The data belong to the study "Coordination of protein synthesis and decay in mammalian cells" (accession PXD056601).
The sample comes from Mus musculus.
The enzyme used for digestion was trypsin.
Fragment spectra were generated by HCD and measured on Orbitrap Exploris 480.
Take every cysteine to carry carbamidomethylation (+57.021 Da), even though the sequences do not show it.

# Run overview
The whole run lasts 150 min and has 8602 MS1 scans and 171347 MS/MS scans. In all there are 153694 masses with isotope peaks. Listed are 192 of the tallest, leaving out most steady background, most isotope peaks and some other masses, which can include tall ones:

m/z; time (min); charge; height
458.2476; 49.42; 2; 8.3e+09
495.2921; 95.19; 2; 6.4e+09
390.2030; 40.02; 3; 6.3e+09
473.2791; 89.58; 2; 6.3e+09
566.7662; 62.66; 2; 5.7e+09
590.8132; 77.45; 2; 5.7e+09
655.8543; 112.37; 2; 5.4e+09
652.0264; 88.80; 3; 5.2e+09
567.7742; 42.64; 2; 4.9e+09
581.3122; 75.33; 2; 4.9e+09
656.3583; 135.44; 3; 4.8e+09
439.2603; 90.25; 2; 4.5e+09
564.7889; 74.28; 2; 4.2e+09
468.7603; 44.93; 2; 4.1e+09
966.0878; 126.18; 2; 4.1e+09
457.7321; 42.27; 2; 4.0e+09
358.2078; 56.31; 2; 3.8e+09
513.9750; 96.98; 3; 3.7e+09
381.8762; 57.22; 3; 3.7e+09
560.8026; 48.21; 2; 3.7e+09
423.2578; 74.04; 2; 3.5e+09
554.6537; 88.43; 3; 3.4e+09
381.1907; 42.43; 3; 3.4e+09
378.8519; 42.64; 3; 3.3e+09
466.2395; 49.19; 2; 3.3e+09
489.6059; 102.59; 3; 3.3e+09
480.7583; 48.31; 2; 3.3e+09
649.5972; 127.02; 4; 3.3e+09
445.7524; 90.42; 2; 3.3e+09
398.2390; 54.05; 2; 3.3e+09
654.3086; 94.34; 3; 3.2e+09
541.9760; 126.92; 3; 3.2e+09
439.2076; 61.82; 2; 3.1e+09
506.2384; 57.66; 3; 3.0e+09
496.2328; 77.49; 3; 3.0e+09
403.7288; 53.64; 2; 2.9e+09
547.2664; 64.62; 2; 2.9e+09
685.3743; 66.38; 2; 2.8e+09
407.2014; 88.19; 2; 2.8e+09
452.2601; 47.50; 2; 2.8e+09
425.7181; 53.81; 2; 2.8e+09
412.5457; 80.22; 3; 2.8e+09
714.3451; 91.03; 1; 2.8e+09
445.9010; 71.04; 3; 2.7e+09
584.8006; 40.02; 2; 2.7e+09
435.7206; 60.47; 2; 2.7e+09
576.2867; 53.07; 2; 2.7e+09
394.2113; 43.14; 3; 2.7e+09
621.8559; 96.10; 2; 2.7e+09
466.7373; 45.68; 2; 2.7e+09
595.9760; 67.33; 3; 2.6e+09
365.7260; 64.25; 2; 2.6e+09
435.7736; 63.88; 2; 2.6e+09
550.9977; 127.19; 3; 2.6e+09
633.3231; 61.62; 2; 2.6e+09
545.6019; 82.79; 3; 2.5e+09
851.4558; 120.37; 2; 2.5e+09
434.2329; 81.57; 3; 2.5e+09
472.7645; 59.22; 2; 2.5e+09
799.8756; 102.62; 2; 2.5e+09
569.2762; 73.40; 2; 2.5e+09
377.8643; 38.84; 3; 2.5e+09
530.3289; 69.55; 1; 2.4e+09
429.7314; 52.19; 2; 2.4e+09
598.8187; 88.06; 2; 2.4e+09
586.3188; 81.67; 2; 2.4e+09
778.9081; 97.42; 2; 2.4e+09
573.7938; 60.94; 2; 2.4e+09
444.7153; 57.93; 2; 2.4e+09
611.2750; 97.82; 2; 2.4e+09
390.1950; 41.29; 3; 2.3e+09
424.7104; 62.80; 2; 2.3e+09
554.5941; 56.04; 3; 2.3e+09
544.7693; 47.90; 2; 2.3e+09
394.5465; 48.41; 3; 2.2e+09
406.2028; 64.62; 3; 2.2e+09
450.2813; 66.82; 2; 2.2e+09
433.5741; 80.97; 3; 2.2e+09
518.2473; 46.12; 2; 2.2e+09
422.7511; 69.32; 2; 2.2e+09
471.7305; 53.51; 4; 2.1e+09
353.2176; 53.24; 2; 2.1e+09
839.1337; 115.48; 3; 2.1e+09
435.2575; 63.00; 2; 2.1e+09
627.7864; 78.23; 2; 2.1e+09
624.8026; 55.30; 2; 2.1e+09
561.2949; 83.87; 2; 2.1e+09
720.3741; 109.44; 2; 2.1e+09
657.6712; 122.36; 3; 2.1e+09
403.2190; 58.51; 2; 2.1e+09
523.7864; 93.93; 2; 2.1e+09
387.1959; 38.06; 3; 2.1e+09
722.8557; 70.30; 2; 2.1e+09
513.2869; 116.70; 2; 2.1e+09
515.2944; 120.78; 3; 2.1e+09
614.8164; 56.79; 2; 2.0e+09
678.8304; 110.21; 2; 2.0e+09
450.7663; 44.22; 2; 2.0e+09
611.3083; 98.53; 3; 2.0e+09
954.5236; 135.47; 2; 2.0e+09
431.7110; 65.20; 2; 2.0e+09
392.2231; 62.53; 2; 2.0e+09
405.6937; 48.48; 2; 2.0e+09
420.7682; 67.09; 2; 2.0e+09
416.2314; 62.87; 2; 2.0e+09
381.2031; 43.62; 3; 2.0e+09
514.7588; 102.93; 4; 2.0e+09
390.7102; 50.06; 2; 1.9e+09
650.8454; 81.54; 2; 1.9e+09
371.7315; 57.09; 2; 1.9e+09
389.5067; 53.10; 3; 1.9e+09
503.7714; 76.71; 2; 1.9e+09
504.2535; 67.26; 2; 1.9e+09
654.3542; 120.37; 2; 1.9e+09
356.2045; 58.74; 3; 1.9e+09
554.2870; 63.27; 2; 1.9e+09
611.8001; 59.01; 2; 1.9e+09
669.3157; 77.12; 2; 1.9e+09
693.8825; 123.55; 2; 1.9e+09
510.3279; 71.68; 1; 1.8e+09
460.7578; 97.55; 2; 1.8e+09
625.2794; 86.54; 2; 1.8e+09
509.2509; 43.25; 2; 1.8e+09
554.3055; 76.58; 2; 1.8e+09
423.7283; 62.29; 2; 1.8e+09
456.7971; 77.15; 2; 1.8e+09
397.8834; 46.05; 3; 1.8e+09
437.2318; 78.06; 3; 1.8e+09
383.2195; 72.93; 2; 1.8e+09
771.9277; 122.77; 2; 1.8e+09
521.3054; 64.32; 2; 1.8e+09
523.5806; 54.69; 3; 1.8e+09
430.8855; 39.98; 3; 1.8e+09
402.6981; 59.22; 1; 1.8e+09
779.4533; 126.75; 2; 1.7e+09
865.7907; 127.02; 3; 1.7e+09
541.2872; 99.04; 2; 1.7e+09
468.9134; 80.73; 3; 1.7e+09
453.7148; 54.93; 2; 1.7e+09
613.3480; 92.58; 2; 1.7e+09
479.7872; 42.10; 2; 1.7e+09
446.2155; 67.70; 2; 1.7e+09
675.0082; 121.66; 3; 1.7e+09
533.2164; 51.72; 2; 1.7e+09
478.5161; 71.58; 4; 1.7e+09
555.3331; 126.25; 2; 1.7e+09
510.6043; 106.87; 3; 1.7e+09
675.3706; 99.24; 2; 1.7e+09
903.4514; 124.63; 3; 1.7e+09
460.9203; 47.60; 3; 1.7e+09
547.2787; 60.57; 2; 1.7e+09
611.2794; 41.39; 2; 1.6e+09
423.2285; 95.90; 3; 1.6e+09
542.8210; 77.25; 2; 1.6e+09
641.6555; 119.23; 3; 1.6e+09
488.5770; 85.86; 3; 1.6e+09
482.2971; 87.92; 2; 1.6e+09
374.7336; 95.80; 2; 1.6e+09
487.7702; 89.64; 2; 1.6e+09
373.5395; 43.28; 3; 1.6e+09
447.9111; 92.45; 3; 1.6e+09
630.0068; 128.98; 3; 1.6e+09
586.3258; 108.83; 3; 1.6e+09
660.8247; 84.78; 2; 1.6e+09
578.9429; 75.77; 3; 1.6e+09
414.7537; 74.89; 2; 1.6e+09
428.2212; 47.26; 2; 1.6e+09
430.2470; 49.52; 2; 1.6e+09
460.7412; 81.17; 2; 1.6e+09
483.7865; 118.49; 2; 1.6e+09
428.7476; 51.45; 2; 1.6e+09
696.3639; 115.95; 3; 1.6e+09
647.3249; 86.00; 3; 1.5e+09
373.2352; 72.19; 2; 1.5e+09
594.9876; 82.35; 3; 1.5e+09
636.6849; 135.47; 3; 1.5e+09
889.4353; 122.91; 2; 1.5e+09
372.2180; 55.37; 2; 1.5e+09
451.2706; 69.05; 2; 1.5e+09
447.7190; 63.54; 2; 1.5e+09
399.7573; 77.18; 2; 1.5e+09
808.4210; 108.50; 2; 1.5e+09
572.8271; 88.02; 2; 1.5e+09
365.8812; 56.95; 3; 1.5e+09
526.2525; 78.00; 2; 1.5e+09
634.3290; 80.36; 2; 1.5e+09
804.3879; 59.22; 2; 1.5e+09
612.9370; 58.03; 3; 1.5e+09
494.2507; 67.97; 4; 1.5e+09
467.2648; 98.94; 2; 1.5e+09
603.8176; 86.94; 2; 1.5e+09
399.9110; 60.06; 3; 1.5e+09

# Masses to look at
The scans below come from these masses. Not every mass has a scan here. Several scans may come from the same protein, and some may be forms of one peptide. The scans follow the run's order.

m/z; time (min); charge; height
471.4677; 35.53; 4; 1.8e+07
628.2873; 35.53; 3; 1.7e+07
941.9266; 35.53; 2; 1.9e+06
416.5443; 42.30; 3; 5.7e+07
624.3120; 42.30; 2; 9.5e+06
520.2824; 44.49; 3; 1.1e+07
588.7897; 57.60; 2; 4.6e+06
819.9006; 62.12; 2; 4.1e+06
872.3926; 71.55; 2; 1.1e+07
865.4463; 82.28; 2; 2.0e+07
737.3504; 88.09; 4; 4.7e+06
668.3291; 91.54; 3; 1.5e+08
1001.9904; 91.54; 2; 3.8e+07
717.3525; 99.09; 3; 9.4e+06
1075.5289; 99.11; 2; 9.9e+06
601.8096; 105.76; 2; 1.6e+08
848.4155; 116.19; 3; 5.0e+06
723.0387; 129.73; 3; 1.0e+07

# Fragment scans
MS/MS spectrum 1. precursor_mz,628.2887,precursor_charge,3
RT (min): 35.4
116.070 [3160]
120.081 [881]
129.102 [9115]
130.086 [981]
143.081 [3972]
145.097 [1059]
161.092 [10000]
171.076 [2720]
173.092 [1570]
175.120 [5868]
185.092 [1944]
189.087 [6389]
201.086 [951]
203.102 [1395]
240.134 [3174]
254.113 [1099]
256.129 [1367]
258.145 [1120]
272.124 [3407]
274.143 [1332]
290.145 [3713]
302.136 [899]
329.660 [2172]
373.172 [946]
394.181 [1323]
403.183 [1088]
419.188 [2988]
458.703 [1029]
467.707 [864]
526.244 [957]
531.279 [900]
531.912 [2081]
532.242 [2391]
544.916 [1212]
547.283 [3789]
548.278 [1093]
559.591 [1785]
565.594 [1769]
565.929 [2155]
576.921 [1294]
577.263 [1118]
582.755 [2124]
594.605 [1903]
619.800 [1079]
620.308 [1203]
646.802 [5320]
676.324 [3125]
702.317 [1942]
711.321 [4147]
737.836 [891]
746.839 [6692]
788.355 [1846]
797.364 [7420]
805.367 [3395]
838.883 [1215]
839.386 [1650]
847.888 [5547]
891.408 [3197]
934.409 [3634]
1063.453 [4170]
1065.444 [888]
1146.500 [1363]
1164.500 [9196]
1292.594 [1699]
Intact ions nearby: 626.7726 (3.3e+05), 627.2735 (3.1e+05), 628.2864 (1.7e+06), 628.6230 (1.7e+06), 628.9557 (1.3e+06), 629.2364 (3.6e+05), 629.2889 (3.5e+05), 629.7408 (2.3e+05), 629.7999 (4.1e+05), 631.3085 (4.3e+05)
Peak assignments:
y1: 175.120
y2: 290.145
y3: 419.188
y4: 547.283
y4^2+: 274.143
y5: 676.324
y6: 805.367
y6^2+: 403.183
y7: 934.409
y7^2+: 467.707
y8: 1063.453
y9: 1164.500
y9^2+: 582.755
y10: 1292.594
y10^2+: 646.802
y11^2+: 711.321
y12^2+: 746.839
y13^3+: 531.912
y14^2+: 847.888
y14^3+: 565.594
y15^2+: 891.408
y15^3+: 594.605
b2: 189.087
b14^2+: 797.364
y5-18^2+: 329.660
y6-18^2+: 394.181
y7-18^2+: 458.703
y12-18^2+: 737.836
y14-18^2+: 838.883
b2-18: 171.076
b3-18: 272.124
b4-18: 373.172
a2: 161.092
int TA-28: 145.097
int TA: 173.092
int TT-18: 185.092
int AE: 201.086
int TT: 203.102
int EK-18: 240.134
int EK: 258.145
int TAE: 302.136
y13^3+ M+1: 532.242
y14^3+ M+1: 565.929
y14-18^2+ M+1: 839.386
Peptide: TSTTAEKTEEEEKEDR
Confidence: 99%
From: ATP-dependent RNA helicase DDX19A (Ddx19a, Q61655)

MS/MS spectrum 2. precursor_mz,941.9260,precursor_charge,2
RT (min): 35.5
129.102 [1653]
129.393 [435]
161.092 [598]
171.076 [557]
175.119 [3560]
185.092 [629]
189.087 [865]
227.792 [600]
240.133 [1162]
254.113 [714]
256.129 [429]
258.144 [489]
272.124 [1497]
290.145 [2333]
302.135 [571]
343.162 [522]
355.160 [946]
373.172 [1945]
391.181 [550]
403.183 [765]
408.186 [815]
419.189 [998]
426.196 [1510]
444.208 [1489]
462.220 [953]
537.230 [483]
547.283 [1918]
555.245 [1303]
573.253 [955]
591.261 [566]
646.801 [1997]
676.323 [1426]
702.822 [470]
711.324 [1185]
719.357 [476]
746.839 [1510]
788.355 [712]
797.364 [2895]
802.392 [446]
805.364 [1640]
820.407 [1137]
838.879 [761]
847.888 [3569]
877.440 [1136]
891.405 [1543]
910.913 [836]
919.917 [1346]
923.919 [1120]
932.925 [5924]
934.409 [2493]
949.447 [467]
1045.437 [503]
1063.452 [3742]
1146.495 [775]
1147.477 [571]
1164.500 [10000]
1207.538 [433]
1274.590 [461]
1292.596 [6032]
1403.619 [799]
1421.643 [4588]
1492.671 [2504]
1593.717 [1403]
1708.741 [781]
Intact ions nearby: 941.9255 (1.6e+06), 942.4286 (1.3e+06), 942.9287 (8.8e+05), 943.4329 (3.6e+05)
Same neutral mass as scan 1, in a different charge state and at about the same time. Shared peaks include that scan's y8, y9, y10, y10^2+, y11^2+, y12^2+, y14^2+ and y15^2+.
Peak assignments:
y1: 175.119
y2: 290.145
y3: 419.189
y4: 547.283
y5: 676.323
y6: 805.364
y7: 934.409
y8: 1063.452
y9: 1164.500
y10: 1292.596
y10^2+: 646.801
y11: 1421.643
y11^2+: 711.324
y12: 1492.671
y12^2+: 746.839
y14^2+: 847.888
y15^2+: 891.405
b2: 189.087
b4: 391.181
b5: 462.220
b6: 591.261
b7: 719.357
b8: 820.407
b9: 949.447
b11: 1207.538
b14: 1593.717
b14^2+: 797.364
b15: 1708.741
y8-18: 1045.437
y9-18: 1146.495
y9-17: 1147.477
y10-18: 1274.590
y11-18: 1403.619
y14-18^2+: 838.879
b2-18: 171.076
b3-18: 272.124
b4-18: 373.172
b5-18: 444.208
b6-18: 573.253
b8-18: 802.392
a2: 161.092
parent-18^2+: 932.925
int EK-18: 240.133
int EK: 258.144
int TAE: 302.135
int TTAE: 403.183
Peptide: TSTTAEKTEEEEKEDR
Confidence: 99%
From: ATP-dependent RNA helicase DDX19A (Ddx19a, Q61655)

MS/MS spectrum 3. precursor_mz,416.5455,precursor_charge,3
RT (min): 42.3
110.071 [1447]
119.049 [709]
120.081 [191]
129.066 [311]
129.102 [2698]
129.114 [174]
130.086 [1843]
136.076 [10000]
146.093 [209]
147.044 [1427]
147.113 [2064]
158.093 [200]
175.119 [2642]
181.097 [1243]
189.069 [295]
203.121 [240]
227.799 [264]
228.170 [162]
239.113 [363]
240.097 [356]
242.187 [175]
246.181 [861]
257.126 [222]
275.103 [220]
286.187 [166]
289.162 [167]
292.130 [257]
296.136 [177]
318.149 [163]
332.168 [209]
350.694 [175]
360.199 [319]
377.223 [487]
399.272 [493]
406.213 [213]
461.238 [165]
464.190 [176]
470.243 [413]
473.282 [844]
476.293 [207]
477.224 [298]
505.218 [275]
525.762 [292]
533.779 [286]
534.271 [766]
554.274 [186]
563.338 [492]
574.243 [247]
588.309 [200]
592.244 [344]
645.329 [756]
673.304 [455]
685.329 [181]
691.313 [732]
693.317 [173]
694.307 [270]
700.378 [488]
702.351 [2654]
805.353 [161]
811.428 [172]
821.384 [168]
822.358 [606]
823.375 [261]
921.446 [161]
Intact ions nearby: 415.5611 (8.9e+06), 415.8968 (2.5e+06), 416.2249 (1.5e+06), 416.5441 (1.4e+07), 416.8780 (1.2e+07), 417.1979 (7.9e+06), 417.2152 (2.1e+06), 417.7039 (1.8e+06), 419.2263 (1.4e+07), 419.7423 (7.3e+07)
Peak assignments:
y1: 147.113
y2: 246.181
y3: 377.223
y4: 476.293
y6: 700.378
y6^2+: 350.694
b2: 292.130
y1-18: 129.102
y1-17: 130.086
y2-18: 228.170
y3-17: 360.199
y7-17: 811.428
y7-17^2+: 406.213
y8-17^2+: 470.243
y9-18^2+: 533.779
y9-17^2+: 534.271
b2-17: 275.103
int QQ: 257.126
int SVM: 318.149
H immonium: 110.071
Y immonium: 136.076
Peptide: YQQQHSVMVK
Confidence: 99%
From: Peroxisomal biogenesis factor 19 (Pex19, Q8VCI5)
Likely also present: MGGDIANR (2+), giving y1 175.119, b2 189.069, y2 289.162, y4 473.282, y5 588.309, y6 645.329, y7 702.351

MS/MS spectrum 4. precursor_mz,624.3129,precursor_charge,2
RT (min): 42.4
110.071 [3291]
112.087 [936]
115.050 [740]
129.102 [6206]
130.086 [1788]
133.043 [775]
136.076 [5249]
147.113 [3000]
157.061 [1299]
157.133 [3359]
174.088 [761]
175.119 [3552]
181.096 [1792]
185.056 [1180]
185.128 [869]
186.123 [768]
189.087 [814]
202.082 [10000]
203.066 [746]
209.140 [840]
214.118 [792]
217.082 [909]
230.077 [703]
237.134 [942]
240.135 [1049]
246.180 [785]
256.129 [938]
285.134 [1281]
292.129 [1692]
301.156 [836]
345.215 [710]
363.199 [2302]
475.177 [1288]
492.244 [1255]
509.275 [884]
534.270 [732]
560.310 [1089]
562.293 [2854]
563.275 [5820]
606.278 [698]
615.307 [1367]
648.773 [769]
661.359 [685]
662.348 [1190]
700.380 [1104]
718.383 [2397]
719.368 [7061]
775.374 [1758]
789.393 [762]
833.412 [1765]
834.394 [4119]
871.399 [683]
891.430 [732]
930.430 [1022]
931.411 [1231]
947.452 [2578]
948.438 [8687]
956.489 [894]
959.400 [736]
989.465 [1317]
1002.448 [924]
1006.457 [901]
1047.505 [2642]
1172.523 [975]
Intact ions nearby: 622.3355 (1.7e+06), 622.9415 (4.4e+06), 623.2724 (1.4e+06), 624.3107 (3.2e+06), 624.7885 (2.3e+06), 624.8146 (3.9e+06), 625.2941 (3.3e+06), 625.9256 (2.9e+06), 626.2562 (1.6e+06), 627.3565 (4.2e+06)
The same neutral mass as scan 3, at another charge and at about the same time. Recurring here: scan 3's b2, y1, y2 and y6.
Peak assignments:
y1: 147.113
y2: 246.180
y6: 700.380
y8: 956.489
b2: 292.129
b7: 871.399
b8: 1002.448
y1-18: 129.102
y1-17: 130.086
y9-17^2+: 534.270
parent-18^2+: 615.307
H immonium: 110.071
Y immonium: 136.076
Peptide: YQQQHSVMVK
Confidence: 99%
From: Peroxisomal biogenesis factor 19 (Pex19, Q8VCI5)

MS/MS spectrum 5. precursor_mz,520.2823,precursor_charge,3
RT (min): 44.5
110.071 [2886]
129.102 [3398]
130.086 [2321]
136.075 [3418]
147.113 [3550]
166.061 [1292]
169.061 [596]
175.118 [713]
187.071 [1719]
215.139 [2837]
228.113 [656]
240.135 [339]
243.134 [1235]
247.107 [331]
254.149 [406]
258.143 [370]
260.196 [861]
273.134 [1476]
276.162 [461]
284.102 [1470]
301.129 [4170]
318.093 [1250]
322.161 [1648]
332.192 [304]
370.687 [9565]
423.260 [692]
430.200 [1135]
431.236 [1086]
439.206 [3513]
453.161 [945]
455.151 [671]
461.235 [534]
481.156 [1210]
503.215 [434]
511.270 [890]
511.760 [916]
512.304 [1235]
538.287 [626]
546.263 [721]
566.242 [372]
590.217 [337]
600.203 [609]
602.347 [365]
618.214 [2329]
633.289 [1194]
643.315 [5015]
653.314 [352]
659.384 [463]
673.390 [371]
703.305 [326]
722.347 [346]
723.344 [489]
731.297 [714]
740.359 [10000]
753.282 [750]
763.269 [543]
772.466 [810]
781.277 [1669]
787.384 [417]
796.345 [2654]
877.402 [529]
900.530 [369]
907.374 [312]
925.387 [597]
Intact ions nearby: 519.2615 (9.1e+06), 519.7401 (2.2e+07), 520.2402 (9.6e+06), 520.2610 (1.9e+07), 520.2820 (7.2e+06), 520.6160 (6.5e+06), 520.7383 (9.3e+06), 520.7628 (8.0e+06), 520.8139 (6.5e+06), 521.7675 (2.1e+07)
Peak assignments:
y1: 147.113
y5: 602.347
y6: 673.390
y7: 772.466
b7: 787.384
y1-18: 129.102
y1-17: 130.086
Peptide: KLETGEEVATEKPK
Confidence: 90%
From: UPF3 regulator of nonsense transcripts homolog A (Yeast) (Upf3a, Q3ULJ3)
Likely also present: LEYGDNAEK (2+), giving b2 243.134, y4 461.235, y6 633.289, y7 796.345, y8 925.387

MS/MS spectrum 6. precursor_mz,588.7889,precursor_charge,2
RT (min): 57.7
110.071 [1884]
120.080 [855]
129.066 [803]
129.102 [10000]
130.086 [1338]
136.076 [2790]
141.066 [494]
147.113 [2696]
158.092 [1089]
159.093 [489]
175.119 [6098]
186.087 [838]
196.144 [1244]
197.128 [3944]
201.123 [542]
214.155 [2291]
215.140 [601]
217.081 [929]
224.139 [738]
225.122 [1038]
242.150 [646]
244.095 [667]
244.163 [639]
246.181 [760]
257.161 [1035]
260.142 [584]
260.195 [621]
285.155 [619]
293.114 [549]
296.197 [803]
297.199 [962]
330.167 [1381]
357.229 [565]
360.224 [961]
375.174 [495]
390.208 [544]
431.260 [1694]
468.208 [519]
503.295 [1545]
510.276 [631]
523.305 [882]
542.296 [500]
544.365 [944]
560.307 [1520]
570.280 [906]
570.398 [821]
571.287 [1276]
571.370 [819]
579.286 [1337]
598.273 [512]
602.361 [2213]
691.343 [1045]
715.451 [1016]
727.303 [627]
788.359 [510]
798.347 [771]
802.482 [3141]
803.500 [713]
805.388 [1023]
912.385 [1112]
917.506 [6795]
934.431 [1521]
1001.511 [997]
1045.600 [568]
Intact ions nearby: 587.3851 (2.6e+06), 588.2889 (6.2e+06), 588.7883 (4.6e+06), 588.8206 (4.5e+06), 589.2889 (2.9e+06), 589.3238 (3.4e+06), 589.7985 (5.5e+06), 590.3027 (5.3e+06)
Peak assignments: no ion series assigned
Peptide: none found
A peptide near this m/z would explain some peaks: MKDSLVLQSR (2+), giving y1 175.119, b2 260.142, y3 390.208, y4 503.295, y5 602.361, y6 715.451, y7 802.482, y8 917.506, y9 1045.600

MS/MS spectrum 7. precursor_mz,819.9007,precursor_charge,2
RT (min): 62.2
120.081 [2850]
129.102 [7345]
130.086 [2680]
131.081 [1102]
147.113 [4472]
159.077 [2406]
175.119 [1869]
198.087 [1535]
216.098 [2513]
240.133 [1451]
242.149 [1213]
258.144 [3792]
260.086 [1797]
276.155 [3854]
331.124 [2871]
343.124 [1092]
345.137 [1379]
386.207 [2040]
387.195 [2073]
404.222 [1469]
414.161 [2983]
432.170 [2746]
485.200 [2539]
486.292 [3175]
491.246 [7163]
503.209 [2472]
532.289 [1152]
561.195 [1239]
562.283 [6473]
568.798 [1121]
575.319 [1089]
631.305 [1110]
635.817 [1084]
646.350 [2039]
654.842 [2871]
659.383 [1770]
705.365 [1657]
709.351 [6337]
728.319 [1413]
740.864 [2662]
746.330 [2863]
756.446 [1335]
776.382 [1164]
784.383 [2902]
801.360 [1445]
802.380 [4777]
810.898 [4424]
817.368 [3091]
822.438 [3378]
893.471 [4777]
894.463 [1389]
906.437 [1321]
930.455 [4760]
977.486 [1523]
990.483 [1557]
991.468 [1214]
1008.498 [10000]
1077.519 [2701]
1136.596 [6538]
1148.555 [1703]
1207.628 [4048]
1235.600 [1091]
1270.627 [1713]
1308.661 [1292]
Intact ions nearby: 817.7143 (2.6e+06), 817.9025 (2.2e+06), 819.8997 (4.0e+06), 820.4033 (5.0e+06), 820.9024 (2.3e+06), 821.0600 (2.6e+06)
Peak assignments:
y1: 147.113
y2: 276.155
y4: 491.246
y5: 562.283
y6: 709.351
y7: 822.438
y8: 893.471
y9: 1008.498
y10: 1136.596
y10^2+: 568.798
y11: 1207.628
y12^2+: 654.842
y14^2+: 740.864
y15^2+: 784.383
b2: 159.077
b3: 216.098
b4: 331.124
b5: 432.170
b6: 503.209
b7: 631.305
b8: 746.330
b9: 817.368
b10: 930.455
b11: 1077.519
b12: 1148.555
b13: 1235.600
y1-18: 129.102
y1-17: 130.086
y2-18: 258.144
y3-18: 386.207
y9-18: 990.483
y9-17: 991.468
b3-18: 198.087
b5-18: 414.161
b6-18: 485.200
b8-18: 728.319
a2: 131.081
parent-18^2+: 810.898
int SGD: 260.086
int SQE: 345.137
F immonium: 120.081
Peptide: ASGDTAKDALFASQEK
Confidence: 99%
From: a variant or close relative of Peroxisomal biogenesis factor 19 (Pex19, Q8VCI5)

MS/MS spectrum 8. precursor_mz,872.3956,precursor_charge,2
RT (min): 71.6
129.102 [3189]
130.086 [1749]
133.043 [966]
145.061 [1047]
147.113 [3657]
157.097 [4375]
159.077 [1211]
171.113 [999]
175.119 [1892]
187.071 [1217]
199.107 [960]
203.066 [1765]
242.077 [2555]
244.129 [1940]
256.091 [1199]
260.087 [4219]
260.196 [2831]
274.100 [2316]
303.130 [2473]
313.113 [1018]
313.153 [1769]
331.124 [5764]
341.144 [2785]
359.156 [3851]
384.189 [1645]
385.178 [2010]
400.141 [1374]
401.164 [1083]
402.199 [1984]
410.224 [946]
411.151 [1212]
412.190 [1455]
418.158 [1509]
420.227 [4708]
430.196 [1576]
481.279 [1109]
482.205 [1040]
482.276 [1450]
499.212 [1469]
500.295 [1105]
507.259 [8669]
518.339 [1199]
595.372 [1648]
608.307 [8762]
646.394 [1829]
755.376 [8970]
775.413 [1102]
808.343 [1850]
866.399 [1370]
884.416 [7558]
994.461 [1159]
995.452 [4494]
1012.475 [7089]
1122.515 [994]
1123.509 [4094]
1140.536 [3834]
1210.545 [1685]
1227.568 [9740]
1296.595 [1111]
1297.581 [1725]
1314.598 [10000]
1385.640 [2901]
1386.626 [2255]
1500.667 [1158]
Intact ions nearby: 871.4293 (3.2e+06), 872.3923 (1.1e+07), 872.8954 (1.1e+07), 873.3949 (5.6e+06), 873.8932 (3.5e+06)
Peak assignments:
y1: 147.113
y2: 260.196
y3: 420.227
y4: 507.259
y5: 608.307
y6: 755.376
y7: 884.416
y8: 1012.475
y9: 1140.536
y10: 1227.568
y11: 1314.598
y12: 1385.640
y13: 1500.667
b2: 157.097
b3: 244.129
b4: 359.156
b5: 430.196
y1-17: 130.086
y7-18: 866.399
y8-18: 994.461
y8-17: 995.452
y9-18: 1122.515
y9-17: 1123.509
y10-17: 1210.545
y11-18: 1296.595
y11-17: 1297.581
b4-18: 341.144
b6-18: 499.212
a2: 129.102
a5: 402.199
int GS: 145.061
int AS: 159.077
int DA: 187.071
int SD: 203.066
int GSD-18: 242.077
int GSD: 260.087
int SSQ: 303.130
int GSDA: 331.124
C(cam) immonium: 133.043
Peptide: VGSDASSQQEFTSCLK
Confidence: 99%
From: Peroxisomal biogenesis factor 19 (Pex19, Q8VCI5)

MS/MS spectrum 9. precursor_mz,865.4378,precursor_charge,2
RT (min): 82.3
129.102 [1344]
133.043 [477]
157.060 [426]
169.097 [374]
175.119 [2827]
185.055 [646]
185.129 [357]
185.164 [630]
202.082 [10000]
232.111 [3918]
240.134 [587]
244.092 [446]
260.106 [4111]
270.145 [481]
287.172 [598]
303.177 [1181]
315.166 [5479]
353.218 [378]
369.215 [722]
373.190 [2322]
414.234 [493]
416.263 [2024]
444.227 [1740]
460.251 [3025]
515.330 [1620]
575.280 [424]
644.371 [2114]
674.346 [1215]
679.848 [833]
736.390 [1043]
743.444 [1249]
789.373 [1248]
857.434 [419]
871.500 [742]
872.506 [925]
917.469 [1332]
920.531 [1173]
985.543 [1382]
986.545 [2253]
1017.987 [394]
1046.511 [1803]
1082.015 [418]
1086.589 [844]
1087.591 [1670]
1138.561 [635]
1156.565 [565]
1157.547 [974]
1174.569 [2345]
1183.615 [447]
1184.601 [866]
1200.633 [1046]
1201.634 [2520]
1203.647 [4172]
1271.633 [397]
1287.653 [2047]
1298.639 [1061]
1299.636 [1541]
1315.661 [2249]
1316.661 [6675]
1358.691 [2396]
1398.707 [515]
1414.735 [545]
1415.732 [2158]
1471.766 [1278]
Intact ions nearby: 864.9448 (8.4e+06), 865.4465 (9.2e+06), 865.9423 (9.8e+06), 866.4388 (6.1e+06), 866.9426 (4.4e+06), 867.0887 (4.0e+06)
Peak assignments:
y1: 175.119
y2: 303.177
y3: 416.263
y4: 515.330
y5: 644.371
y6: 743.444
y7: 871.500
y8: 985.543
y9: 1086.589
b2: 202.082
b3: 315.166
b4: 414.234
y10-18: 1183.615
y10-17: 1184.601
y11-18: 1298.639
b2-17: 185.055
a3: 287.172
y11-18 M+1: 1299.636
Peptide: SNLVDN(+0.98)TNQVEVLQR
Confidence: 90%
From: ATP-dependent RNA helicase DDX19A (Ddx19a, Q61655)

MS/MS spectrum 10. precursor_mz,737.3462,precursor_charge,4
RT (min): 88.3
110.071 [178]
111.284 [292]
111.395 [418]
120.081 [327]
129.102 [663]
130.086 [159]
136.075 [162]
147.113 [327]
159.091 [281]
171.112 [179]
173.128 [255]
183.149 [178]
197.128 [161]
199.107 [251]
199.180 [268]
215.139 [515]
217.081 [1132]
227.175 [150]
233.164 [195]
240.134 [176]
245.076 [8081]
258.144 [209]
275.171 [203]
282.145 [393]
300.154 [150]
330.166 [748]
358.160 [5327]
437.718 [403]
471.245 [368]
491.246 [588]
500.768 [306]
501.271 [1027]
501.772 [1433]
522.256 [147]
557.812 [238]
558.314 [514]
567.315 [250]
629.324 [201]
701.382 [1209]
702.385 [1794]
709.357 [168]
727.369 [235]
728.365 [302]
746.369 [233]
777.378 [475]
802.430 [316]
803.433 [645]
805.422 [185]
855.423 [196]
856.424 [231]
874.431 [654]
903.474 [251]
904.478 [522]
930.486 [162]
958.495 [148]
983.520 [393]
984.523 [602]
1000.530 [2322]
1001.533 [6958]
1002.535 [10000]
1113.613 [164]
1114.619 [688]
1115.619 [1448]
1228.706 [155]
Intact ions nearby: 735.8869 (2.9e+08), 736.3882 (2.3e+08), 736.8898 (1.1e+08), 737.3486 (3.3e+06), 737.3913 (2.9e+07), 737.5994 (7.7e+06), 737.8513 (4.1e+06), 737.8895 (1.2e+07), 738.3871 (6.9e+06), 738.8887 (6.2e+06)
Peak assignments:
y1: 147.113
y6: 777.378
y7: 874.431
y7^2+: 437.718
b11^2+: 709.357
y1-18: 129.102
y1-17: 130.086
y2-18: 258.144
y7-18: 856.424
b6-18: 746.369
a2: 215.139
H immonium: 110.071
F immonium: 120.081
Y immonium: 136.075
W immonium: 159.091
Peptide: EITEKYPEWLQSHQDSTPPEQFEK
Confidence: 60%
From: Peroxisomal biogenesis factor 19 (Pex19, Q8VCI5), if the peptide is right
Likely also present: DEILPTTPISEQK (2+), giving b2 245.076, y2 275.171, b3 358.160, b4 471.245, y4 491.246, y6 701.382, y7 802.430, y8 903.474, y9 1000.530, y10 1113.613

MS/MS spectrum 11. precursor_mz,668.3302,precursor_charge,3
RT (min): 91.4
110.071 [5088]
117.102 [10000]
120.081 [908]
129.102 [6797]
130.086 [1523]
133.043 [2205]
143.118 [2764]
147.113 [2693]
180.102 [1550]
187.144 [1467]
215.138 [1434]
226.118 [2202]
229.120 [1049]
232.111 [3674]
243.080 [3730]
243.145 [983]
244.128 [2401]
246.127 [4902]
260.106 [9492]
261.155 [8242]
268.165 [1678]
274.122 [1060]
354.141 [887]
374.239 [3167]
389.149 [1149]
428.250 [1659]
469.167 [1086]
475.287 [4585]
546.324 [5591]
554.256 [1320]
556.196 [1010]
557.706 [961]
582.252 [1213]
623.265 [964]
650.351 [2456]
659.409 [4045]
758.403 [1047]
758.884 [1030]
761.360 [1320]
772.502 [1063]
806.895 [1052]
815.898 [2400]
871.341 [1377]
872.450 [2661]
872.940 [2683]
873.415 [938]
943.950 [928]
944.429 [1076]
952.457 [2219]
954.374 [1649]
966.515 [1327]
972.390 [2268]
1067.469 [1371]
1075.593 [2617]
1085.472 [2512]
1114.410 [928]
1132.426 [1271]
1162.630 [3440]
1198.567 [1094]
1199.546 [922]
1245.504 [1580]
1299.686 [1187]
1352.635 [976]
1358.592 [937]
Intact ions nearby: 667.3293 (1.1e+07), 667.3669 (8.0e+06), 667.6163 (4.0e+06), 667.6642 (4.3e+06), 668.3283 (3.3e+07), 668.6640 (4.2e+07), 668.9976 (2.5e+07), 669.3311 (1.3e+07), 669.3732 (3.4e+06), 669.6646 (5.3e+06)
Peak assignments:
y1: 147.113
y2: 261.155
y3: 374.239
y4: 475.287
y5: 546.324
y6: 659.409
y10: 1075.593
y11: 1162.630
y12: 1299.686
y12^2+: 650.351
y15^2+: 815.898
y17^2+: 952.457
b2: 260.106
y1-18: 129.102
y1-17: 130.086
y2-18: 243.145
y2-17: 244.128
y15-18^2+: 806.895
y17-17^2+: 943.950
a2: 232.111
int TL-28: 187.144
int TL: 215.138
int ID: 229.120
int CI-28: 246.127
int CI: 274.122
int SEH: 354.141
int CID: 389.149
int DSEH: 469.167
H immonium: 110.071
C(cam) immonium: 133.043
Peptide: VCIDSEHSSDTLLATLNK
Confidence: 99%
From: Copper transport protein ATOX1 (Atox1, O08997)

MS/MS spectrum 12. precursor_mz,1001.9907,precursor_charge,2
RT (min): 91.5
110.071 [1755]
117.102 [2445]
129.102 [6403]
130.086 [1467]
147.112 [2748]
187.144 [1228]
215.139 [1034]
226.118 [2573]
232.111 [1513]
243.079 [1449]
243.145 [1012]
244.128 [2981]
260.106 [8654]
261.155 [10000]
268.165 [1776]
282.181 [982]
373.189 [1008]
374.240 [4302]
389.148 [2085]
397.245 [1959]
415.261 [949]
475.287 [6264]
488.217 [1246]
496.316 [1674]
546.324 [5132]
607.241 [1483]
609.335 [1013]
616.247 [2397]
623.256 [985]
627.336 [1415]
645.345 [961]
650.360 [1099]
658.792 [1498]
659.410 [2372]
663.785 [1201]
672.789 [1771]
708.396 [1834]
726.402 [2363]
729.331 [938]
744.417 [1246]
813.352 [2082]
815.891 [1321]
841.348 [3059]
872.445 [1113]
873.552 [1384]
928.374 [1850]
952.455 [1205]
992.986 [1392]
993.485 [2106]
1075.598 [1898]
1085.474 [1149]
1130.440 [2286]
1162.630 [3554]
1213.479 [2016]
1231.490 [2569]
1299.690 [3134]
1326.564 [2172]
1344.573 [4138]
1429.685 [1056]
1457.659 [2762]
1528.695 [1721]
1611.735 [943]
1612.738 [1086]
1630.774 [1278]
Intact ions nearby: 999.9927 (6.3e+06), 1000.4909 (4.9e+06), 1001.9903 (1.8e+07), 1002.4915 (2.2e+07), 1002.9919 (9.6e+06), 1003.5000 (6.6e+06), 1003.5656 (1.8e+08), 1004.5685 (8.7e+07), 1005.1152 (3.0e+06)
Same neutral mass as scan 11, in a different charge state and at about the same time. The peaks in common include scan 11's y4, y5, y6, y10, y11, y12, y15^2+ and y17^2+.
Peak assignments:
y1: 147.112
y2: 261.155
y3: 374.240
y4: 475.287
y5: 546.324
y6: 659.410
y10: 1075.598
y11: 1162.630
y12: 1299.690
y15^2+: 815.891
y16^2+: 872.445
y17^2+: 952.455
b2: 260.106
b3: 373.189
b4: 488.217
b7: 841.348
b8: 928.374
b10: 1130.440
b11: 1231.490
b11^2+: 616.247
b12: 1344.573
b12^2+: 672.789
b13: 1457.659
b13^2+: 729.331
b14: 1528.695
y1-18: 129.102
y1-17: 130.086
y2-18: 243.145
y2-17: 244.128
b11-18: 1213.479
b11-18^2+: 607.241
b12-18: 1326.564
b12-18^2+: 663.785
b15-18: 1611.735
a2: 232.111
a7: 813.352
parent-18^2+: 992.986
parent-17^2+: 993.485
int TL-28: 187.144
int TL: 215.139
int CID: 389.148
H immonium: 110.071
b15-18 M+1: 1612.738
Peptide: VCIDSEHSSDTLLATLNK
Confidence: 99%
From: Copper transport protein ATOX1 (Atox1, O08997)

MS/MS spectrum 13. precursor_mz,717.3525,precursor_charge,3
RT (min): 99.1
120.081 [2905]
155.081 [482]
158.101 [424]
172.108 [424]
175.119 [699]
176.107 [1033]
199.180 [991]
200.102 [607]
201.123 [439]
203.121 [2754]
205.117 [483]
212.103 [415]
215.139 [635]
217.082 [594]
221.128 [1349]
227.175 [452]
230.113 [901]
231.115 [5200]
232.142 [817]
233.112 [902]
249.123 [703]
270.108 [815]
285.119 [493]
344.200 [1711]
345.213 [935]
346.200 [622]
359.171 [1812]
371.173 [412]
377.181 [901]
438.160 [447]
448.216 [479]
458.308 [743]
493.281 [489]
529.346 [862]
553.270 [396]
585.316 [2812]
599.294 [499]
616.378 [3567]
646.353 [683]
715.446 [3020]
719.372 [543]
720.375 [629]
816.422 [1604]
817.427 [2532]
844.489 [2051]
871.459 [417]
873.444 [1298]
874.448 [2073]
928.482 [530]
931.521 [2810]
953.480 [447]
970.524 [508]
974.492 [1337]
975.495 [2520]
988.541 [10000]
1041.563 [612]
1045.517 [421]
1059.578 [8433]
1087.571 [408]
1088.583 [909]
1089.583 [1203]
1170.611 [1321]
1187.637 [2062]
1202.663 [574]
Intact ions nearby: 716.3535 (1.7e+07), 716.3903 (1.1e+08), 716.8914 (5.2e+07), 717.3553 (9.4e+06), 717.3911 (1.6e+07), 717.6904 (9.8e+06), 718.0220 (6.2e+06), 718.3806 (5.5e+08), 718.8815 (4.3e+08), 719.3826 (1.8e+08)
Peak assignments:
y1: 175.119
y5: 646.353
y7: 871.459
y8: 928.482
y11^2+: 599.294
b9: 953.480
b5-18: 553.270
Peptide: LPLCSLPGDPGDGPQTELQR
Confidence: 90%
From: Ataxin-7-like protein 3B (Atxn7l3b, Q3UD01)
Likely also present: MVIITGPPEAQFK (2+), giving b2 231.115, b3 344.200, y6 719.372, y7 816.422, y8 873.444, y9 974.492, y10 1087.571

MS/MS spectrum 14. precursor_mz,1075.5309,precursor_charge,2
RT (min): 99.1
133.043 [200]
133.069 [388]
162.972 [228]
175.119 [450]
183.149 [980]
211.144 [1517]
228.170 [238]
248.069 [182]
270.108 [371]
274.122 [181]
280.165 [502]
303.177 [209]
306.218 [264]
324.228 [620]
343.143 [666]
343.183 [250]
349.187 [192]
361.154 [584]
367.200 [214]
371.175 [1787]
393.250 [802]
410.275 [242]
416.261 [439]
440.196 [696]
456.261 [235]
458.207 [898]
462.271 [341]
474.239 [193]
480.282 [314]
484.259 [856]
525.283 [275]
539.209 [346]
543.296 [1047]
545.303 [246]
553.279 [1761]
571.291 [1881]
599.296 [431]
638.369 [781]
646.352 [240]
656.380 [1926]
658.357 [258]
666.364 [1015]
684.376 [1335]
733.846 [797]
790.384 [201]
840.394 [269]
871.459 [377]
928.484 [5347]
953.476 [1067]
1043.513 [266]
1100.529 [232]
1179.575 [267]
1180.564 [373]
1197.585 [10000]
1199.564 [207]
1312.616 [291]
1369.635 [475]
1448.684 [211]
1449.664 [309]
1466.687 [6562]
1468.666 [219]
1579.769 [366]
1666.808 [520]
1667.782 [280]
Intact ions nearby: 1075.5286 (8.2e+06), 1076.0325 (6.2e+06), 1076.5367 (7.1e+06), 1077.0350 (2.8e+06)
The same neutral mass as scan 13, at another charge and at about the same time. Shared peaks include that scan's b9, y1, y5, y7, y8 and y11^2+.
Peak assignments:
y1: 175.119
y2: 303.177
y3: 416.261
y4: 545.303
y5: 646.352
y7: 871.459
y8: 928.484
y9: 1043.513
y10: 1100.529
y11: 1197.585
y11^2+: 599.296
y12: 1312.616
y13: 1369.635
y14: 1466.687
y14^2+: 733.846
y15: 1579.769
y15^2+: 790.384
y16: 1666.808
b2: 211.144
b3: 324.228
b4: 484.259
b5: 571.291
b6: 684.376
b9: 953.476
y11-18: 1179.575
y11-17: 1180.564
y14-18: 1448.684
y14-17: 1449.664
b3-18: 306.218
b5-18: 553.279
b6-18: 666.364
a2: 183.149
a4: 456.261
a5: 543.296
a6: 656.380
int CS: 248.069
int PGD: 270.108
int LC: 274.122
int LCS-18: 343.143
int LCS: 361.154
int PLC: 371.175
int PLCS: 458.207
int LCSL: 474.239
int PGDPGD: 539.209
C(cam) immonium: 133.043
Peptide: LPLCSLPGDPGDGPQTELQR
Confidence: 99%
From: Ataxin-7-like protein 3B (Atxn7l3b, Q3UD01)

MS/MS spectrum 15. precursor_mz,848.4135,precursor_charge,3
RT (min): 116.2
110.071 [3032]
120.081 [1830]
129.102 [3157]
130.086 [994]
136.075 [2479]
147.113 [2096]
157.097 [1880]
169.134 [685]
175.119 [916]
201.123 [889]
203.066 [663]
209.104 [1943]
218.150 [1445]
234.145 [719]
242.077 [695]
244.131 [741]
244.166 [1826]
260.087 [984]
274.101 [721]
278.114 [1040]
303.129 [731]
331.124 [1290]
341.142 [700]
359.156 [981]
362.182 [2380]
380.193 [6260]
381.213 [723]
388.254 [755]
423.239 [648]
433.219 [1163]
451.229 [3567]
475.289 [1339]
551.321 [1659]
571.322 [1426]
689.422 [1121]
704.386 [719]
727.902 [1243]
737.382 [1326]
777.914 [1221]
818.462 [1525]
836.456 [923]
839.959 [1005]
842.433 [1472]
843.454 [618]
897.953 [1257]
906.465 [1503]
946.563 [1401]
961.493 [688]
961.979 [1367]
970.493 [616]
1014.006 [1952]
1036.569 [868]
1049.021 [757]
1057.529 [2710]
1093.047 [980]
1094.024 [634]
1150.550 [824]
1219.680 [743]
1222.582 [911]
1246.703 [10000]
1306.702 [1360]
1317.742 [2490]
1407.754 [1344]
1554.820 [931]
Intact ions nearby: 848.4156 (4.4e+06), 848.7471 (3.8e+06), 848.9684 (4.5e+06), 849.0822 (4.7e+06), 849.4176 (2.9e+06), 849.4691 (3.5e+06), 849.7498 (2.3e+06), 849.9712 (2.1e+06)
Compared with scan 8, this peptide measures about 799.44 Da heavier. The peaks in common include that scan's b2, b3, b4 and y1. Shifted by that mass: scan 8's y3 to 1219.680 (y11 here), y4 to 1306.702 (y12 here), y5 to 1407.754 (y13 here), y6 to 1554.820 (y14 here).
Peak assignments:
y1: 147.113
y2: 218.150
y4: 388.254
y5: 475.289
y7: 689.422
y8: 818.462
y9: 946.563
y11: 1219.680
y12: 1306.702
y13: 1407.754
y13^2+: 704.386
y14: 1554.820
y14^2+: 777.914
y15^2+: 842.433
y16^2+: 906.465
y17^2+: 970.493
y18^2+: 1014.006
y19^2+: 1057.529
y20^2+: 1093.047
y21^2+: 1150.550
y23^2+: 1222.582
b2: 157.097
b3: 244.131
b4: 359.156
y1-17: 130.086
y2-17: 201.123
y16-17^2+: 897.953
y17-18^2+: 961.493
y17-17^2+: 961.979
y19-17^2+: 1049.021
b4-18: 341.142
a2: 129.102
int SD: 203.066
int GSD-18: 242.077
int GSD: 260.087
int SDA: 274.101
int SSQ: 303.129
int GSDA: 331.124
F immonium: 120.081
Peptide: VGSDASSQQEFTSCLKETLSGLAK
Confidence: 99%
From: Peroxisomal biogenesis factor 19 (Pex19, Q8VCI5)
Likely also present: ELHAPLTVVADGLFSK (2+), giving y2 234.145, b3 380.193, y3 381.213, b4 451.229, y5 551.321, y7 737.382, y8 836.456, y10 1036.569, y12 1246.703, y13 1317.742

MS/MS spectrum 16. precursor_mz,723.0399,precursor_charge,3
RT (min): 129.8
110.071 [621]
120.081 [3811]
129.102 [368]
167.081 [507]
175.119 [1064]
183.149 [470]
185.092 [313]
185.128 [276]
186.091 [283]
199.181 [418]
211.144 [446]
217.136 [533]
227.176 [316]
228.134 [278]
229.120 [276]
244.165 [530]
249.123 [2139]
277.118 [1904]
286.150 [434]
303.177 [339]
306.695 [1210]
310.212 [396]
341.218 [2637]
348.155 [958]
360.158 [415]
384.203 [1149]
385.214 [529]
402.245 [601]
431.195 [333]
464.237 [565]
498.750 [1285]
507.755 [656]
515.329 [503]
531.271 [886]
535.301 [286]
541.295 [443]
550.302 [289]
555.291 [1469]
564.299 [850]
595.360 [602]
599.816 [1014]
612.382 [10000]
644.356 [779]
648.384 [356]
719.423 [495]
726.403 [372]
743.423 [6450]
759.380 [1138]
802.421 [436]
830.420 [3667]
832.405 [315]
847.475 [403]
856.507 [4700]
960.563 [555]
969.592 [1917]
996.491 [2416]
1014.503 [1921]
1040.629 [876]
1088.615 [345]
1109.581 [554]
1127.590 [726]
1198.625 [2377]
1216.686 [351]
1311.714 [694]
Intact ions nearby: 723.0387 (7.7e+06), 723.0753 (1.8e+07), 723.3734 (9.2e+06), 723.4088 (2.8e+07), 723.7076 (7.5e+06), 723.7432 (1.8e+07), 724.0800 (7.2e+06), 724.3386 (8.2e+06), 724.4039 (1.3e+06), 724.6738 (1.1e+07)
Peak assignments:
y2: 244.165
y3: 341.218
y5: 535.301
y6: 648.384
y7: 719.423
y8: 847.475
y9: 960.563
y10: 1088.615
y11: 1216.686
b2: 277.118
b3: 348.155
y1-18: 129.102
a2: 249.123
int MLD: 360.158
int AMLD: 431.195
H immonium: 110.071
F immonium: 120.081
Peptide: FEAMLDLMQQLQALGHPPK
Confidence: 99%
From: Peroxisomal biogenesis factor 19 (Pex19, Q8VCI5)
Likely also present: FVHFIDAPSLALIMPIVQR (3+), giving y1 175.119, y2 303.177, b3 384.203, y3 402.245, y4 515.329, b4 531.271, y5 612.382, b5 644.356, y6 743.423, b6 759.380, b7 830.420, y7 856.507, y8 969.592, b9 1014.503, y9 1040.629, b10 1127.590, b11 1198.625, b12 1311.714

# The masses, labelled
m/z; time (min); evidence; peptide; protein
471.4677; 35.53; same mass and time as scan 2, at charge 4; TSTTAEKTEEEEKEDR; Ddx19a
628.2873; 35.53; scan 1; TSTTAEKTEEEEKEDR; Ddx19a
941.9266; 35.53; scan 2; TSTTAEKTEEEEKEDR; Ddx19a
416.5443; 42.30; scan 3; YQQQHSVMVK; Pex19
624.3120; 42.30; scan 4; YQQQHSVMVK; Pex19
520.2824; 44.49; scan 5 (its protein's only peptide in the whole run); KLETGEEVATEKPK; Upf3a (rests on one peptide)
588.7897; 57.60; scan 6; not assigned; -
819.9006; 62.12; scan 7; ASGDTAKDALFASQEK; a variant or close relative of Pex19
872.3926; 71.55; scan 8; VGSDASSQQEFTSCLK; Pex19
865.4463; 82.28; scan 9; SNLVDN(+0.98)TNQVEVLQR; Ddx19a
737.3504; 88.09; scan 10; EITEKYPEWLQSHQDSTPPEQFEK (uncertain); Pex19, if the peptide is right
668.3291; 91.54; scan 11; VCIDSEHSSDTLLATLNK; Atox1
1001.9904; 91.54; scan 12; VCIDSEHSSDTLLATLNK; Atox1
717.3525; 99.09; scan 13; LPLCSLPGDPGDGPQTELQR; Atxn7l3b
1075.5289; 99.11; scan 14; LPLCSLPGDPGDGPQTELQR; Atxn7l3b
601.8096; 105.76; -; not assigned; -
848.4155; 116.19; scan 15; VGSDASSQQEFTSCLKETLSGLAK; Pex19
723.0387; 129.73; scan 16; FEAMLDLMQQLQALGHPPK; Pex19

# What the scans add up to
- Scans 1, 2 and 9: 2 peptides of ATP-dependent RNA helicase DDX19A (Ddx19a, Q61655). These scans cover residues 40-55 and 67-81 of its 478 residues.
- Scans 3, 4, 7, 8, 15 and 16: 5 peptides of Peroxisomal biogenesis factor 19 (Pex19, Q8VCI5) or of its close relatives. Scan 10 may belong here too.